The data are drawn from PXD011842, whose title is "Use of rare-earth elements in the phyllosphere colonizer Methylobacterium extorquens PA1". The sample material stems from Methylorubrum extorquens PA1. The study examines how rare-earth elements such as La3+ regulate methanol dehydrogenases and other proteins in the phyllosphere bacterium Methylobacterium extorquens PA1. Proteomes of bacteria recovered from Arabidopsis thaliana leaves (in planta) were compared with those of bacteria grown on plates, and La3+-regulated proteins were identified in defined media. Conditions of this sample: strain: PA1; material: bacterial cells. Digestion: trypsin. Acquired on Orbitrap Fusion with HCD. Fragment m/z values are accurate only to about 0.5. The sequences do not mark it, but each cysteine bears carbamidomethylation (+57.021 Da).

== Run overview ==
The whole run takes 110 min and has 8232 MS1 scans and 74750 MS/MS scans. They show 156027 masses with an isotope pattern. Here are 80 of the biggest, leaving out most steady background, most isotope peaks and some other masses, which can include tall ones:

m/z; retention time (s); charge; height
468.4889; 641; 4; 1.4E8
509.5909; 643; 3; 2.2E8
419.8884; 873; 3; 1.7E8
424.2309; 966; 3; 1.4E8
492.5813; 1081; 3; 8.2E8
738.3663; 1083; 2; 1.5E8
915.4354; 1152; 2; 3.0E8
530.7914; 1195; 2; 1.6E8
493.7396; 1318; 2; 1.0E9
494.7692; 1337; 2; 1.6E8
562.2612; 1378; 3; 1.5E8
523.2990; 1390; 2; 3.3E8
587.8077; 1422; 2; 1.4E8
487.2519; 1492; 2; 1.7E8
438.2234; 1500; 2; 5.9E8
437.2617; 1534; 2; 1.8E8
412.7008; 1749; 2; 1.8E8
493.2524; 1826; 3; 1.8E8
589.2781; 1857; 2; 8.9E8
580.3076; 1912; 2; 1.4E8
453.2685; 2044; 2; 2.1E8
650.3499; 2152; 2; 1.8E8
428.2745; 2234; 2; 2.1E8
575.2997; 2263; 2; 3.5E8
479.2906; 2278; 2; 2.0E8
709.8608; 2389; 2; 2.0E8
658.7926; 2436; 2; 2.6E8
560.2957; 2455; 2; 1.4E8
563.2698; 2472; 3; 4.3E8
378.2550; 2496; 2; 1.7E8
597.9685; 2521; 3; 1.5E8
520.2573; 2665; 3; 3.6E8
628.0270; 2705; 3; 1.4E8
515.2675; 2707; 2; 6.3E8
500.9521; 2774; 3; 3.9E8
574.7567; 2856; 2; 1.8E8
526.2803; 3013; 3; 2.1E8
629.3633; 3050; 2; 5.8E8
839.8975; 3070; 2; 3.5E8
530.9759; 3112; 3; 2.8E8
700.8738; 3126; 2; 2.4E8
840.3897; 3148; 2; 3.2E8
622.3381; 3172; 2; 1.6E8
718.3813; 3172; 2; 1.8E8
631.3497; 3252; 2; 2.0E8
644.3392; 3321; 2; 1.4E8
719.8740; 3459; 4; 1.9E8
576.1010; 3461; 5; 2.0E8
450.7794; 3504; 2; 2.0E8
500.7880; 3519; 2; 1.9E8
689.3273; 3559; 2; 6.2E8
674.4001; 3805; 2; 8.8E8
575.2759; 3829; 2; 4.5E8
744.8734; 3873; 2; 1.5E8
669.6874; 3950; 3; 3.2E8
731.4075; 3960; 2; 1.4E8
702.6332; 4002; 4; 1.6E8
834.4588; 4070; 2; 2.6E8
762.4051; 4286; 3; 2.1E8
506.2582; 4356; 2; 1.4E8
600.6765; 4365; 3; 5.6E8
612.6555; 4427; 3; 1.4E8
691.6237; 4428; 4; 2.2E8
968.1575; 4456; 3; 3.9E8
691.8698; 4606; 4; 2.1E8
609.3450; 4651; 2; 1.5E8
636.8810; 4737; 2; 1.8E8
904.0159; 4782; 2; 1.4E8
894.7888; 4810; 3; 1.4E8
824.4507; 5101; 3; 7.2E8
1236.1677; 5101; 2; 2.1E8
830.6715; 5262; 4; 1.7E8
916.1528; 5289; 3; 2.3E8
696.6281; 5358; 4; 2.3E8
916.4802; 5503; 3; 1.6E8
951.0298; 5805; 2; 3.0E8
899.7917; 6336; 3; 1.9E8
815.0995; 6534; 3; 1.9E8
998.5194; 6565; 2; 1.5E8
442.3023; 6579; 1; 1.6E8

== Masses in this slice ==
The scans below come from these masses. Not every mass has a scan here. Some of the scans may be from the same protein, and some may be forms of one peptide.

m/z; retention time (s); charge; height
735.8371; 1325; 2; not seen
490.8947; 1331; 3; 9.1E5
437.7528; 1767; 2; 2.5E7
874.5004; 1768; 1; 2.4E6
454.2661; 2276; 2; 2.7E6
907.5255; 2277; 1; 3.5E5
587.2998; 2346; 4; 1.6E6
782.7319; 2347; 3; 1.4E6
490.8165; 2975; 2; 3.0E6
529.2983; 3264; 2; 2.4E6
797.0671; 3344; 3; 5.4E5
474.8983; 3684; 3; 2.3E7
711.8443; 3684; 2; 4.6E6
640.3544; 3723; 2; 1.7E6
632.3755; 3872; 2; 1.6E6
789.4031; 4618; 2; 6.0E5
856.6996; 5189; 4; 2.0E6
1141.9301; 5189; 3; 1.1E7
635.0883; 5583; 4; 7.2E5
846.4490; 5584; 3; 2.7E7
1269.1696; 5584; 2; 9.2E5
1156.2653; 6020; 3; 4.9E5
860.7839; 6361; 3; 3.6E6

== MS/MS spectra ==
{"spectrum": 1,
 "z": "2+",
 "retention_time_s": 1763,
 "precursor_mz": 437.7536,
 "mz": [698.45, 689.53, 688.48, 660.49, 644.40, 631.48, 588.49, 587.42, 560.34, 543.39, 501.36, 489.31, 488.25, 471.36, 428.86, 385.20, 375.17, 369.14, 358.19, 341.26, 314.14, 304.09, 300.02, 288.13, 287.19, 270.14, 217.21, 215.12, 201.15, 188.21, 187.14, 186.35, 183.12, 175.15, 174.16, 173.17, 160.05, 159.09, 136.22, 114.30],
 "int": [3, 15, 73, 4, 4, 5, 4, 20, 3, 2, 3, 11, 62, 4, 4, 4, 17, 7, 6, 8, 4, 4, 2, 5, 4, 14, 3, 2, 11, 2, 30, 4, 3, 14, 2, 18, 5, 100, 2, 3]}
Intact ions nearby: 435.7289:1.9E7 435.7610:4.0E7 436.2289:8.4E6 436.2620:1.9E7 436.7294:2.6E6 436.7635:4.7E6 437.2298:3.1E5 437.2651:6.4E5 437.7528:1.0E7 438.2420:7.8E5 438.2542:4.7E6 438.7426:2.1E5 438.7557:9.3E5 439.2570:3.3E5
Potential peptides:
- SVTVLAER (high)
What each peak is: 159.09 is a2; 688.48 is y6; 488.25 is y4; 187.14 is b2; 587.42 is y5; 375.17 is y3; 689.53 is y6 M+1; 270.14 is b3-18; 175.15 is y1; 489.31 is y4 M+1; 369.14 is b4-18; 358.19 is y3-17; 288.13 is b3; 588.49 is y5 M+1; 428.86 is prec-18^2; 287.19 is y2-17; 471.36 is y4-17; 304.09 is y2; 543.39 is a6

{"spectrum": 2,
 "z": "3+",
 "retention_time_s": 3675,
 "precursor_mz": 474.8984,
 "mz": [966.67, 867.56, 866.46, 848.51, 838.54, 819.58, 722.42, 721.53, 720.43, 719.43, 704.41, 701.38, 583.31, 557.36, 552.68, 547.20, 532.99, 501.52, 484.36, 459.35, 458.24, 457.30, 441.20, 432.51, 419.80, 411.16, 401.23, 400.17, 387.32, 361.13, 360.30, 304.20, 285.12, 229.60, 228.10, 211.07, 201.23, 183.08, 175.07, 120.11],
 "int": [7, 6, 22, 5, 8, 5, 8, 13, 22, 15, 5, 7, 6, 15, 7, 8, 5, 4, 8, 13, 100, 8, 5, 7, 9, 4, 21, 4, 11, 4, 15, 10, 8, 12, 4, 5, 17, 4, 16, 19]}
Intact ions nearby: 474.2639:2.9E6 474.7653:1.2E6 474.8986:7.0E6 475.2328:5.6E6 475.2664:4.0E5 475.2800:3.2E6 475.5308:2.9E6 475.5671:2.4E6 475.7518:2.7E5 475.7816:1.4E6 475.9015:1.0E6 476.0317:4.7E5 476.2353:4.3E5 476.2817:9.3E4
Potential peptides:
- ATFHFDFVGPER (high)
What each peak is: 458.24 is y4; 866.46 is b7; 401.23 is y3; 120.11 is F immonium; 201.23 is y3^2; 175.07 is y1; 360.30 is b6^2; 557.36 is y5; 719.43 is b6; 459.35 is y4 M+1; 229.60 is y4^2 or b4^2; 304.20 is y2; 457.30 is b4; 701.38 is b6-18; 867.56 is b7 M+1; 704.41 is y6; 848.51 is b7-18; 819.58 is y7; 441.20 is y4-17

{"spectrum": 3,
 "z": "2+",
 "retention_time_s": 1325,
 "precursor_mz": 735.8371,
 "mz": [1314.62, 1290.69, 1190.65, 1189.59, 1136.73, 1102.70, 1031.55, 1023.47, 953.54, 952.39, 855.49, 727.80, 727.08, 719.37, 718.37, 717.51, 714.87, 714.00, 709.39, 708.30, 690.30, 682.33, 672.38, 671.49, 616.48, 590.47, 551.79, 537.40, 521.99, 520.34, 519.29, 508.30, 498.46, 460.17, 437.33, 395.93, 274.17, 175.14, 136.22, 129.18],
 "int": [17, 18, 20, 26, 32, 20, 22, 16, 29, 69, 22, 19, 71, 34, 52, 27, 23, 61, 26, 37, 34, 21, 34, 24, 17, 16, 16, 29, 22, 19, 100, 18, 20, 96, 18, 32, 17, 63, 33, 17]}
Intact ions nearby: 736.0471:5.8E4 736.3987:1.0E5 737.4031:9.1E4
Potential peptides:
- YTSAEERDALCR (high)
What each peak is: 519.29 is y4; 460.17 is y7^2; 727.08 is prec-18^2; 952.39 is b8; 175.14 is y1; 1136.73 is b10; 395.93 is y6^2; 953.54 is b8 M+1; 1189.59 is y10-17; 1031.55 is y8-17; 1190.65 is y10-17 M+1; 520.34 is y4 M+1; 727.80 is prec-17^2; 1290.69 is y11-17; 1023.47 is b9

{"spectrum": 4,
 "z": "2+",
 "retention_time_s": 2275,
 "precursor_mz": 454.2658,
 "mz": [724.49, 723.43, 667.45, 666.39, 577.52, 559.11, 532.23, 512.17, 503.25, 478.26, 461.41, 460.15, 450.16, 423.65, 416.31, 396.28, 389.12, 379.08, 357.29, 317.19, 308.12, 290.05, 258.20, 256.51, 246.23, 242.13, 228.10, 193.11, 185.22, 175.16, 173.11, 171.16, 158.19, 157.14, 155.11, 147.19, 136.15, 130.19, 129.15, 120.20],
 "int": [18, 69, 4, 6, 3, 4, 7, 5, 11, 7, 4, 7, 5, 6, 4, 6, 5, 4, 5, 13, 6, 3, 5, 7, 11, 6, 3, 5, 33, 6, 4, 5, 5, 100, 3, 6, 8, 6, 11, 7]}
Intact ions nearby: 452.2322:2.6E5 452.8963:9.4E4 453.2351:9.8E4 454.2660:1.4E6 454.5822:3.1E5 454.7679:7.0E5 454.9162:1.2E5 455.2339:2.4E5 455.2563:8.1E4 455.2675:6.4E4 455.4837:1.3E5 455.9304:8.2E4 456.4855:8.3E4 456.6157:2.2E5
Potential peptides:
- ALGYSVAVK (high)
What each peak is: 157.14 is a2; 723.43 is y7; 185.22 is b2; 724.49 is y7 M+1; 317.19 is y3; 503.25 is y5; 246.23 is y2; 129.15 is y1-18; 136.15 is Y immonium; 242.13 is b3; 147.19 is y1; 666.39 is y6; 416.31 is y4; 228.10 is y2-18

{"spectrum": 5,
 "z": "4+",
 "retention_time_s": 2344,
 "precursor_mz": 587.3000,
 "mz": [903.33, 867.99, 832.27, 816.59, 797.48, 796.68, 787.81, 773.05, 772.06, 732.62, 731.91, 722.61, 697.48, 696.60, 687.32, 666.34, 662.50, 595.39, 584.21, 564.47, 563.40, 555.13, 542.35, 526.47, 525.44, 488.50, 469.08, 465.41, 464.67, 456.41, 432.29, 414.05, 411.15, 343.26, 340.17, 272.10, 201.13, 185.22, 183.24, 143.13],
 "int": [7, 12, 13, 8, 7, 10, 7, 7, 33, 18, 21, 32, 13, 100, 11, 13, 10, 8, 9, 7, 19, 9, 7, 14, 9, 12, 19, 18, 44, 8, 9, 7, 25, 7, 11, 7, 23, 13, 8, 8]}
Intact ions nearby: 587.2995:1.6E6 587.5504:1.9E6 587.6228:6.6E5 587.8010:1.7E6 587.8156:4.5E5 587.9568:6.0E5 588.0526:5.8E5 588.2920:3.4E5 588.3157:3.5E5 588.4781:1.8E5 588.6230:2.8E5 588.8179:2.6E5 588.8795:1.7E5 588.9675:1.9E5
Potential peptides:
- EVEALAAAEAPQDDTPRPGRPR (high)
What each peak is: 696.60 is y12^2; 464.67 is y12^3; 411.15 is b4-18 or y3-17; 201.13 is a2; 731.91 is y13^2; 469.08 is y8^2; 832.27 is y15^2; 666.34 is b7-18; 488.50 is y13^3; 340.17 is b3-18; 687.32 is y12-18^2; 796.68 is y14^2; 555.13 is y15^3; 432.29 is y11^3; 595.39 is b6-18; 272.10 is y2; 542.35 is b5; 903.33 is y17^2

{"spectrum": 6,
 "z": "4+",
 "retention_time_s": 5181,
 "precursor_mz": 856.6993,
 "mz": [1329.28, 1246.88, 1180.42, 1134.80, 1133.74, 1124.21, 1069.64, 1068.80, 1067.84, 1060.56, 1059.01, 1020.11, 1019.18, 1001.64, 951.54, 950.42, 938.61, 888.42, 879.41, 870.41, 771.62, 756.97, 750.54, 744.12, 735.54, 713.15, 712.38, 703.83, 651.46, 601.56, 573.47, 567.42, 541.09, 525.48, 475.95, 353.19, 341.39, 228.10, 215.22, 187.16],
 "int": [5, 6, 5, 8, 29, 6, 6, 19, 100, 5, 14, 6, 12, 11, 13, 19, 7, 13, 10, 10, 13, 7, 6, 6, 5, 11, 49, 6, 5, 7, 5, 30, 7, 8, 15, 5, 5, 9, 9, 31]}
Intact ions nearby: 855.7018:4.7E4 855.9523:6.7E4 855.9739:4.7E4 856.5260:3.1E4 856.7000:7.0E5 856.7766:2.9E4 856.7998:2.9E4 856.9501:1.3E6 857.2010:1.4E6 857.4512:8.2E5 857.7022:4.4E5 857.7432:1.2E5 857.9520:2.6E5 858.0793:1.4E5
Potential peptides:
- TLYSGEVEAVQLPGSEGEMTVLPGHAPVLTTLK (fairly high)
What each peak is: 1067.84 is y21^2; 712.38 is y21^3; 187.16 is a2; 567.42 is y11^2; 1133.74 is y11; 950.42 is b9; 475.95 is b9^2; 1059.01 is y21-18^2 or y21-17^2; 771.62 is y7; 951.54 is b9 M+1; 1019.18 is y20^2; 879.41 is b8; 215.22 is b2; 1134.80 is y11 M+1; 525.48 is b10^2; 750.54 is b7; 1124.21 is y22^2; 1246.88 is y12; 651.46 is b6

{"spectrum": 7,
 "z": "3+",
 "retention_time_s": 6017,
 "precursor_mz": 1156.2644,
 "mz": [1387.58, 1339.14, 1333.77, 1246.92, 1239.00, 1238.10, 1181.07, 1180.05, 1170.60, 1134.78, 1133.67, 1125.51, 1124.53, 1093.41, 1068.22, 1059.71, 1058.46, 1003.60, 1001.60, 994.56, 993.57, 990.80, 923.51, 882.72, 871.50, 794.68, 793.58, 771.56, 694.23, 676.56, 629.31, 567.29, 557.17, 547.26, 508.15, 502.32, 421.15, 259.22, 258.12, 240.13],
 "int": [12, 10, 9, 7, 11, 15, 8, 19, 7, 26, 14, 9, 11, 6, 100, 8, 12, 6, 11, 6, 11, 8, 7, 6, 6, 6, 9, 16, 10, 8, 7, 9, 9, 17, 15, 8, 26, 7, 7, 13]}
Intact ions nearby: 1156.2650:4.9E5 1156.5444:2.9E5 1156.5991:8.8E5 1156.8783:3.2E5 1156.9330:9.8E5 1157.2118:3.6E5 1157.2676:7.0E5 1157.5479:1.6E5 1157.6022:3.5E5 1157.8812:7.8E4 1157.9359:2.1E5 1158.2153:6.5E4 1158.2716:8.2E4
Potential peptides:
- [Carbamyl]-TLYSGEVEAVQLPGSEGEMTVLPGHAPVLTTLK (low)
What each peak is: 421.15 is b3; 547.26 is b5-18; 771.56 is y7; 1238.10 is y24^2; 508.15 is b4; 1133.67 is y11; 240.13 is b2-18; 1387.58 is y27^2; 1124.53 is y22^2; 993.57 is b9; 694.23 is b6; 1333.77 is b12; 567.29 is y11^2; 793.58 is b7; 990.80 is y19^2; 258.12 is b2; 1246.92 is y12; 994.56 is b9 M+1; 882.72 is y17^2

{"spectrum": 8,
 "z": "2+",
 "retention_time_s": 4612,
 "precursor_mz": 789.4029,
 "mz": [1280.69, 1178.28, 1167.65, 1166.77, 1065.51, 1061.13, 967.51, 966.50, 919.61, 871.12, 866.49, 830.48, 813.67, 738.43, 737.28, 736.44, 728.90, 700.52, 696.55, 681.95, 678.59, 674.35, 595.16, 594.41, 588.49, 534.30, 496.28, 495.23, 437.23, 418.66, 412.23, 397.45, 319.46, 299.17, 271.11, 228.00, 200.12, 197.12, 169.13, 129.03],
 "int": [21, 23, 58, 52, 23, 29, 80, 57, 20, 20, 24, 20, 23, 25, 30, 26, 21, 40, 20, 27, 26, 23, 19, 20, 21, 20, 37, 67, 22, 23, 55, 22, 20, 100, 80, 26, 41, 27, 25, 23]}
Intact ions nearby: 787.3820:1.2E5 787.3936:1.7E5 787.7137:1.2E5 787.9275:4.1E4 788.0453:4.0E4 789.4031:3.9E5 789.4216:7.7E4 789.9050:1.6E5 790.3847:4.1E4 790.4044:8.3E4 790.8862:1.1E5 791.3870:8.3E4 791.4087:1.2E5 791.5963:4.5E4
Potential peptides:
- [Carbamyl]-VGVITVTETTGNGMR (fairly high)
What each peak is: 299.17 is b3; 271.11 is a3; 495.23 is b5-18; 966.50 is y9; 412.23 is b4; 1166.77 is y11; 200.12 is b2; 736.44 is y7; 1065.51 is y10; 594.41 is b6-18; 534.30 is y5

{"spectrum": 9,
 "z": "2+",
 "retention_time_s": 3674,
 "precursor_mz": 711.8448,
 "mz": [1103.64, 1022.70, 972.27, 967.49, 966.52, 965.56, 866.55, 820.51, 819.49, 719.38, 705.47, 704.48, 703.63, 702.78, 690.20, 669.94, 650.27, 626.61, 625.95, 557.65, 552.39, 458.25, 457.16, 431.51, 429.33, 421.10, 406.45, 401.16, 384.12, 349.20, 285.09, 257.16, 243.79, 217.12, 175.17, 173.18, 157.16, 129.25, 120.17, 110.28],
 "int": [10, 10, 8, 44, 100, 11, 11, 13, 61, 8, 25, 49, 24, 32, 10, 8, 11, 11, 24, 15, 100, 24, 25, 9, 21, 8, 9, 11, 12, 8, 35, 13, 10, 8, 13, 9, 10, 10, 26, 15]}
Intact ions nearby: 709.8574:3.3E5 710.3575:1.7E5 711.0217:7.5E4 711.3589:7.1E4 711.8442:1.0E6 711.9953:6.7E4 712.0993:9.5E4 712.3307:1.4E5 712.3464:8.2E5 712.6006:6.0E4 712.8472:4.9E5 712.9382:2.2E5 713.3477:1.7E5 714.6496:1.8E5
The same neutral mass as scan 2, at another charge and at about the same time. The peaks in common include that scan's b4, b6, b7, y1, y3, y6 and y7.
Potential peptides:
- ATFHFDFVGPER (high)
What each peak is: 552.39 is y9^2; 966.52 is y8; 819.49 is y7; 704.48 is y6; 967.49 is y8 M+1; 702.78 is prec-18^2; 120.17 is F immonium; 457.16 is b4; 705.47 is y6 M+1; 625.95 is y10^2; 429.33 is a4; 110.28 is H immonium; 820.51 is y7 M+1; 175.17 is y1; 965.56 is b8; 401.16 is y3; 866.55 is b7; 157.16 is y1-18; 1103.64 is y9; 173.18 is b2; 719.38 is b6

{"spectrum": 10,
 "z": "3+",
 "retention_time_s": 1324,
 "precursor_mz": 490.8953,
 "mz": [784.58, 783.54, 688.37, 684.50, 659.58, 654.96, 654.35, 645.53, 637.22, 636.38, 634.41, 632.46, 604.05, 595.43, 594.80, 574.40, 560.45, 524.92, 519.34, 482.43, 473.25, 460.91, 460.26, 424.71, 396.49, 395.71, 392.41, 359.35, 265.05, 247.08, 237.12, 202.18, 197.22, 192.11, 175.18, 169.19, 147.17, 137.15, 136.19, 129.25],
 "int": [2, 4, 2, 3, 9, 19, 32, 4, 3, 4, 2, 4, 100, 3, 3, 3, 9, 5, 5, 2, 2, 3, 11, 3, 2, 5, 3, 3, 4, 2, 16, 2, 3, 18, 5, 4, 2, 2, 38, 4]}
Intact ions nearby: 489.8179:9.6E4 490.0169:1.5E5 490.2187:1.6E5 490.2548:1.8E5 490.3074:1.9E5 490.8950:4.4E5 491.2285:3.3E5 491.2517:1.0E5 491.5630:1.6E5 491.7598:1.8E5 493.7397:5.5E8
Same neutral mass as scan 3, in a different charge state and at about the same time. Shared peaks include scan 3's y1, y4, y6^2 and y7^2.
Potential peptides:
- YTSAEERDALCR (high)
What each peak is: 604.05 is y10^2; 136.19 is Y immonium; 654.35 is y11^2; 237.12 is a2; 460.26 is y7^2; 175.18 is y1; 519.34 is y4; 524.92 is y8^2; 395.71 is y6^2; 265.05 is b2; 634.41 is y5

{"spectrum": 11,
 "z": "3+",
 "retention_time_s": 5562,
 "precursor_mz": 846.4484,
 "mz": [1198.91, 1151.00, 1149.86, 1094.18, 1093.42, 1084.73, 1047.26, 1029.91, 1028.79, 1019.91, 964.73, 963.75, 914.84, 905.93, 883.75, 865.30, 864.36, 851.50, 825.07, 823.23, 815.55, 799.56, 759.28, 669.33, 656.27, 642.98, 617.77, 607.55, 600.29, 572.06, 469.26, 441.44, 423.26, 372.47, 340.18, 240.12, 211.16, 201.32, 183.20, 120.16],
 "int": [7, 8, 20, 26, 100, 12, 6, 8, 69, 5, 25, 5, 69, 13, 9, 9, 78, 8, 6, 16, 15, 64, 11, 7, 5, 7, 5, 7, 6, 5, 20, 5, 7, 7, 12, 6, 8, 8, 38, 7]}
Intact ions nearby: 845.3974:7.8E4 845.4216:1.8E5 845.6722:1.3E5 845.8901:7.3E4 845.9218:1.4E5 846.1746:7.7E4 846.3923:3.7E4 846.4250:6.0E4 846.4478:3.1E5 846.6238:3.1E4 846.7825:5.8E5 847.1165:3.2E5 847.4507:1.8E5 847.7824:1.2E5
Potential peptides:
- AAPIEEVTPGMIDREIEAVELVR (fairly high)
What each peak is: 1093.42 is y19^2; 864.36 is y15^2; 914.84 is y16^2; 1028.79 is y18^2; 799.56 is y21^3; 1149.86 is y20^2; 823.23 is y22^3; 815.55 is y7 or y14^2; 905.93 is y16-17^2 or y16-18^2; 607.55 is y10^2; 669.33 is y6-17; 240.12 is b3

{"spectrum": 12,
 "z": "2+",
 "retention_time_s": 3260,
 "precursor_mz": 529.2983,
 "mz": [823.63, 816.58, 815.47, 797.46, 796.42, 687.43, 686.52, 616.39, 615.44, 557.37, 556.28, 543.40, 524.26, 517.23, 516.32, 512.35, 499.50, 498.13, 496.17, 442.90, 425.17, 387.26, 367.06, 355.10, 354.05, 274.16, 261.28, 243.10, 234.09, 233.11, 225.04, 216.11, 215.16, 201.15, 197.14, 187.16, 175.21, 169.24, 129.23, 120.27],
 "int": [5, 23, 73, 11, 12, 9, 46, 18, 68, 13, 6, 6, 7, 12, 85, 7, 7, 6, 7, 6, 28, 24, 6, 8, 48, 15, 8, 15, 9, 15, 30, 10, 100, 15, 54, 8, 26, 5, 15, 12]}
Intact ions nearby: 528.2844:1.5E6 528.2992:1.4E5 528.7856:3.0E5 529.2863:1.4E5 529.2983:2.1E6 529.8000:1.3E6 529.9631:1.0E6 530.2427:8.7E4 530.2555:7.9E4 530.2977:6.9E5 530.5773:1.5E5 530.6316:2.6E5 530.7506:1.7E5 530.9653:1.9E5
Potential peptides:
- EIEAVELVR (high)
What each peak is: 215.16 is a2; 516.32 is y4; 815.47 is y7; 615.44 is y5; 686.52 is y6; 225.04 is b2-18; 425.17 is b4-18; 175.21 is y1; 387.26 is y3; 816.58 is y7 M+1; 616.39 is y5 M+1; 274.16 is y2; 243.10 is b2; 517.23 is y4 M+1; 687.43 is y6 M+1; 524.26 is b5-18

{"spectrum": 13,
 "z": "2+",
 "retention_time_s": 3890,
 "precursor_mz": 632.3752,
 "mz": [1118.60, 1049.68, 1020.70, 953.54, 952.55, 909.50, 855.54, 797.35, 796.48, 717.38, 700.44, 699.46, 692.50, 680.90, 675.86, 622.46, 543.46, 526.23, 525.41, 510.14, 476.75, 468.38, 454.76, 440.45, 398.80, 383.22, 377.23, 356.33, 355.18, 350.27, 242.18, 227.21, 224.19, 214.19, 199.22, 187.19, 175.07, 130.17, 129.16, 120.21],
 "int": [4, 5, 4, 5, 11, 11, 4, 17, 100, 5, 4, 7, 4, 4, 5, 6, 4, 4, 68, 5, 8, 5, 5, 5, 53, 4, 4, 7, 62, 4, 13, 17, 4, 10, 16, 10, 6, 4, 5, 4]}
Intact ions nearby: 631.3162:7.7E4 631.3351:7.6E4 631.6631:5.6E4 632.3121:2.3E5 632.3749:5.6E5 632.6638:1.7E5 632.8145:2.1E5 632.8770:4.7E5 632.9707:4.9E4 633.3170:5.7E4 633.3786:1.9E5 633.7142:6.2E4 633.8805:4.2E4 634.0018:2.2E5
Potential peptides:
- LLQLPPAIQDR (high)
What each peak is: 796.48 is y7; 355.18 is b3; 398.80 is y7^2; 797.35 is y7 M+1; 227.21 is b2; 199.22 is a2; 909.50 is y8; 699.46 is y6; 356.33 is b3 M+1; 175.07 is y1; 468.38 is b4; 440.45 is a4; 1020.70 is y9-17; 350.27 is y6^2; 700.44 is y6 M+1

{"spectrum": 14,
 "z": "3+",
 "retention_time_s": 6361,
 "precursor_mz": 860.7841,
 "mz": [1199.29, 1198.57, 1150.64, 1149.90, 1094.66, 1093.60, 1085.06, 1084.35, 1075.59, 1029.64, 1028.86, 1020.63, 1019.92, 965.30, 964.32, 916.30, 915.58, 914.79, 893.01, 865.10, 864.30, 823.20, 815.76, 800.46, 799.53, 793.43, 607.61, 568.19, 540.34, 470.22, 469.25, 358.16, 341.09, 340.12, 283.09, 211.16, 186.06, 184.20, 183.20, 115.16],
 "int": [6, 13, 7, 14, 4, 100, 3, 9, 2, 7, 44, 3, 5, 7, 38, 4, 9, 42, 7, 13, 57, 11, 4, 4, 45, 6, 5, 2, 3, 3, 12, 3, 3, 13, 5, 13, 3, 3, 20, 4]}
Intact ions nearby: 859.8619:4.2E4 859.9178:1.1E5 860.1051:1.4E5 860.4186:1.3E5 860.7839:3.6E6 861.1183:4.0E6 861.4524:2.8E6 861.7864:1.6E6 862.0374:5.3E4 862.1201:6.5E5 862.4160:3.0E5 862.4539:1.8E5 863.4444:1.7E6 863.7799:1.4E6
Potential peptides:
- [Carbamyl]-AAPIEEVTPGMIDREIEAVELVR (very low)
What each peak is: 864.30 is y15^2; 799.53 is y21^3; 1028.86 is y18^2; 914.79 is y16^2; 964.32 is y17^2; 1149.90 is y20^2; 1198.57 is y21^2; 823.20 is y22^3; 1084.35 is y19-18^2; 607.61 is y10^2; 283.09 is b3; 115.16 is b1; 186.06 is b2

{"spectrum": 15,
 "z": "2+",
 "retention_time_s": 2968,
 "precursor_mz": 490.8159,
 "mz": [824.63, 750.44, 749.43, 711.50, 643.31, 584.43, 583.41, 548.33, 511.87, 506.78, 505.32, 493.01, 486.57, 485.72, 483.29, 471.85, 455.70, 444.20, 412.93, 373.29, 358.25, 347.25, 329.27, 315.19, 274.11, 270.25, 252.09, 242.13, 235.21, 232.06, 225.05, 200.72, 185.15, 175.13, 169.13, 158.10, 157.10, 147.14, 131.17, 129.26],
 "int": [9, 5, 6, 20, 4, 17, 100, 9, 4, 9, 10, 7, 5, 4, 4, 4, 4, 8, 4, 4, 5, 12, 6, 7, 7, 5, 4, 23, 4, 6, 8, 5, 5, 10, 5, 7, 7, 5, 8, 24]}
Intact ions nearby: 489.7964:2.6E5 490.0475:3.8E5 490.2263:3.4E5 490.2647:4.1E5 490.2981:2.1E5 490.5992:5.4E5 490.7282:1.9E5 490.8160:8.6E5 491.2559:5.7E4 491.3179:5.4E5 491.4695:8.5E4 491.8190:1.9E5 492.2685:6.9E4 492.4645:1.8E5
Potential peptides:
- GVIQPIVVR (high)
What each peak is: 583.41 is y5; 129.26 is a2; 242.13 is a3; 711.50 is y6; 584.43 is y5 M+1; 175.13 is y1; 824.63 is y7; 158.10 is y1-17; 274.11 is y2; 270.25 is b3; 412.93 is y7^2; 252.09 is b3-18; 373.29 is y3

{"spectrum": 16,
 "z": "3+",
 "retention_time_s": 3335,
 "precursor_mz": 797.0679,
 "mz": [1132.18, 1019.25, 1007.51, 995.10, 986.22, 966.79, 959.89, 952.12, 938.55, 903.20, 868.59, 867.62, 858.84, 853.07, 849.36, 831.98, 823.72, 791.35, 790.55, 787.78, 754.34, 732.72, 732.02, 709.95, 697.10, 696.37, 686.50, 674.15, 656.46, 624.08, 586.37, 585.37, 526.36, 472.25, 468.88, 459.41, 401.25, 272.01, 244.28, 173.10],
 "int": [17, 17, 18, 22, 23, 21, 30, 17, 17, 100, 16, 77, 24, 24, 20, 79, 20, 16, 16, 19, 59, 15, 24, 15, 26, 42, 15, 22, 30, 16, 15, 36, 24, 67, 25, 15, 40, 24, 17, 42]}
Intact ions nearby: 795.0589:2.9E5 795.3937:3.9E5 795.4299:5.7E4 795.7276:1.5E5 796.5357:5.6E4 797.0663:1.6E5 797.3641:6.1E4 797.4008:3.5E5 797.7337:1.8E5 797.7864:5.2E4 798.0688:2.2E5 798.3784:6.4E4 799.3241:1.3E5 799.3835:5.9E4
Against scan 5, the neutral mass is about 43.01 Da heavier. Shared peaks include scan 5's y8^2, y12^2, y13^2, y15^2 and y17^2. Moved by the same mass: scan 5's b5 to 585.37.
Potential peptides:
- [Carbamyl]-EVEALAAAEAPQDDTPRPGRPR (fairly high)
What each peak is: 903.20 is y17^2; 831.98 is y15^2; 867.62 is y16^2; 472.25 is b4; 173.10 is b1; 696.37 is y12^2; 401.25 is b3; 585.37 is b5; 959.89 is y18^2; 656.46 is b6; 468.88 is y8^2; 526.36 is y9^2; 732.02 is y13^2; 986.22 is y19-18^2; 995.10 is y19^2; 791.35 is prec-18^3; 586.37 is b5 M+1

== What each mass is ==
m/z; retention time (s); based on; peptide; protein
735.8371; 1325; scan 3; YTSAEERDALCR; Chromosome partitioning protein ParB (A0A1S1P728)
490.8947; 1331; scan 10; YTSAEERDALCR; Chromosome partitioning protein ParB (A0A1S1P728)
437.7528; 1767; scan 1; SVTVLAER; atpC
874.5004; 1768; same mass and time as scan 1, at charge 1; SVTVLAER; atpC
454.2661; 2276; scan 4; ALGYSVAVK; Chromosome partitioning protein ParB (A0A1S1P728)
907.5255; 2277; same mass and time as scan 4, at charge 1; ALGYSVAVK; Chromosome partitioning protein ParB (A0A1S1P728)
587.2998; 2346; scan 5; EVEALAAAEAPQDDTPRPGRPR; Chromosome partitioning protein ParB (A0A1S1P728)
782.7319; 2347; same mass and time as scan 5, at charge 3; EVEALAAAEAPQDDTPRPGRPR; Chromosome partitioning protein ParB (A0A1S1P728)
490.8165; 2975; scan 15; GVIQPIVVR; Chromosome partitioning protein ParB (A0A1S1P728)
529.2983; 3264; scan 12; EIEAVELVR; atpC
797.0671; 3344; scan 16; [Carbamyl]-EVEALAAAEAPQDDTPRPGRPR; Chromosome partitioning protein ParB (A0A1S1P728)
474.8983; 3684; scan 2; ATFHFDFVGPER; atpC
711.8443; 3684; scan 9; ATFHFDFVGPER; atpC
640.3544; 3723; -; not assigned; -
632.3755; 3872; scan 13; LLQLPPAIQDR; Chromosome partitioning protein ParB (A0A1S1P728)
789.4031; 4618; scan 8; [Carbamyl]-VGVITVTETTGNGMR; atpC
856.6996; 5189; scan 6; TLYSGEVEAVQLPGSEGEMTVLPGHAPVLTTLK; atpC
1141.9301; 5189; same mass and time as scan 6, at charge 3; TLYSGEVEAVQLPGSEGEMTVLPGHAPVLTTLK; atpC
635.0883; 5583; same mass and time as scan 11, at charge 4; AAPIEEVTPGMIDREIEAVELVR; atpC
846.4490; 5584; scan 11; AAPIEEVTPGMIDREIEAVELVR; atpC
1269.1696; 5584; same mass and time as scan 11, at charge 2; AAPIEEVTPGMIDREIEAVELVR; atpC
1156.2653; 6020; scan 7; [Carbamyl]-TLYSGEVEAVQLPGSEGEMTVLPGHAPVLTTLK (only a guess); atpC, if the peptide is right
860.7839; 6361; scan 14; [Carbamyl]-AAPIEEVTPGMIDREIEAVELVR (only a guess); atpC, if the peptide is right

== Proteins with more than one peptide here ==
- Scans 1, 2, 6, 8, 9, 11 and 12: 6 peptides of ATP synthase epsilon chain (atpC, A0A1S1P610, Methylorubrum extorquens). These scans cover residues 2-61 and 75-105 of its 133 residues. Scans 7 and 14 may belong here too.
- Scans 3, 4, 5, 10, 13, 15 and 16: 5 peptides of Chromosome partitioning protein ParB (BK022_08090, A0A1S1P728, Methylorubrum extorquens). These scans cover residues 72-80, 175-185, 221-242, 261-269 and 282-293 of its 298 residues.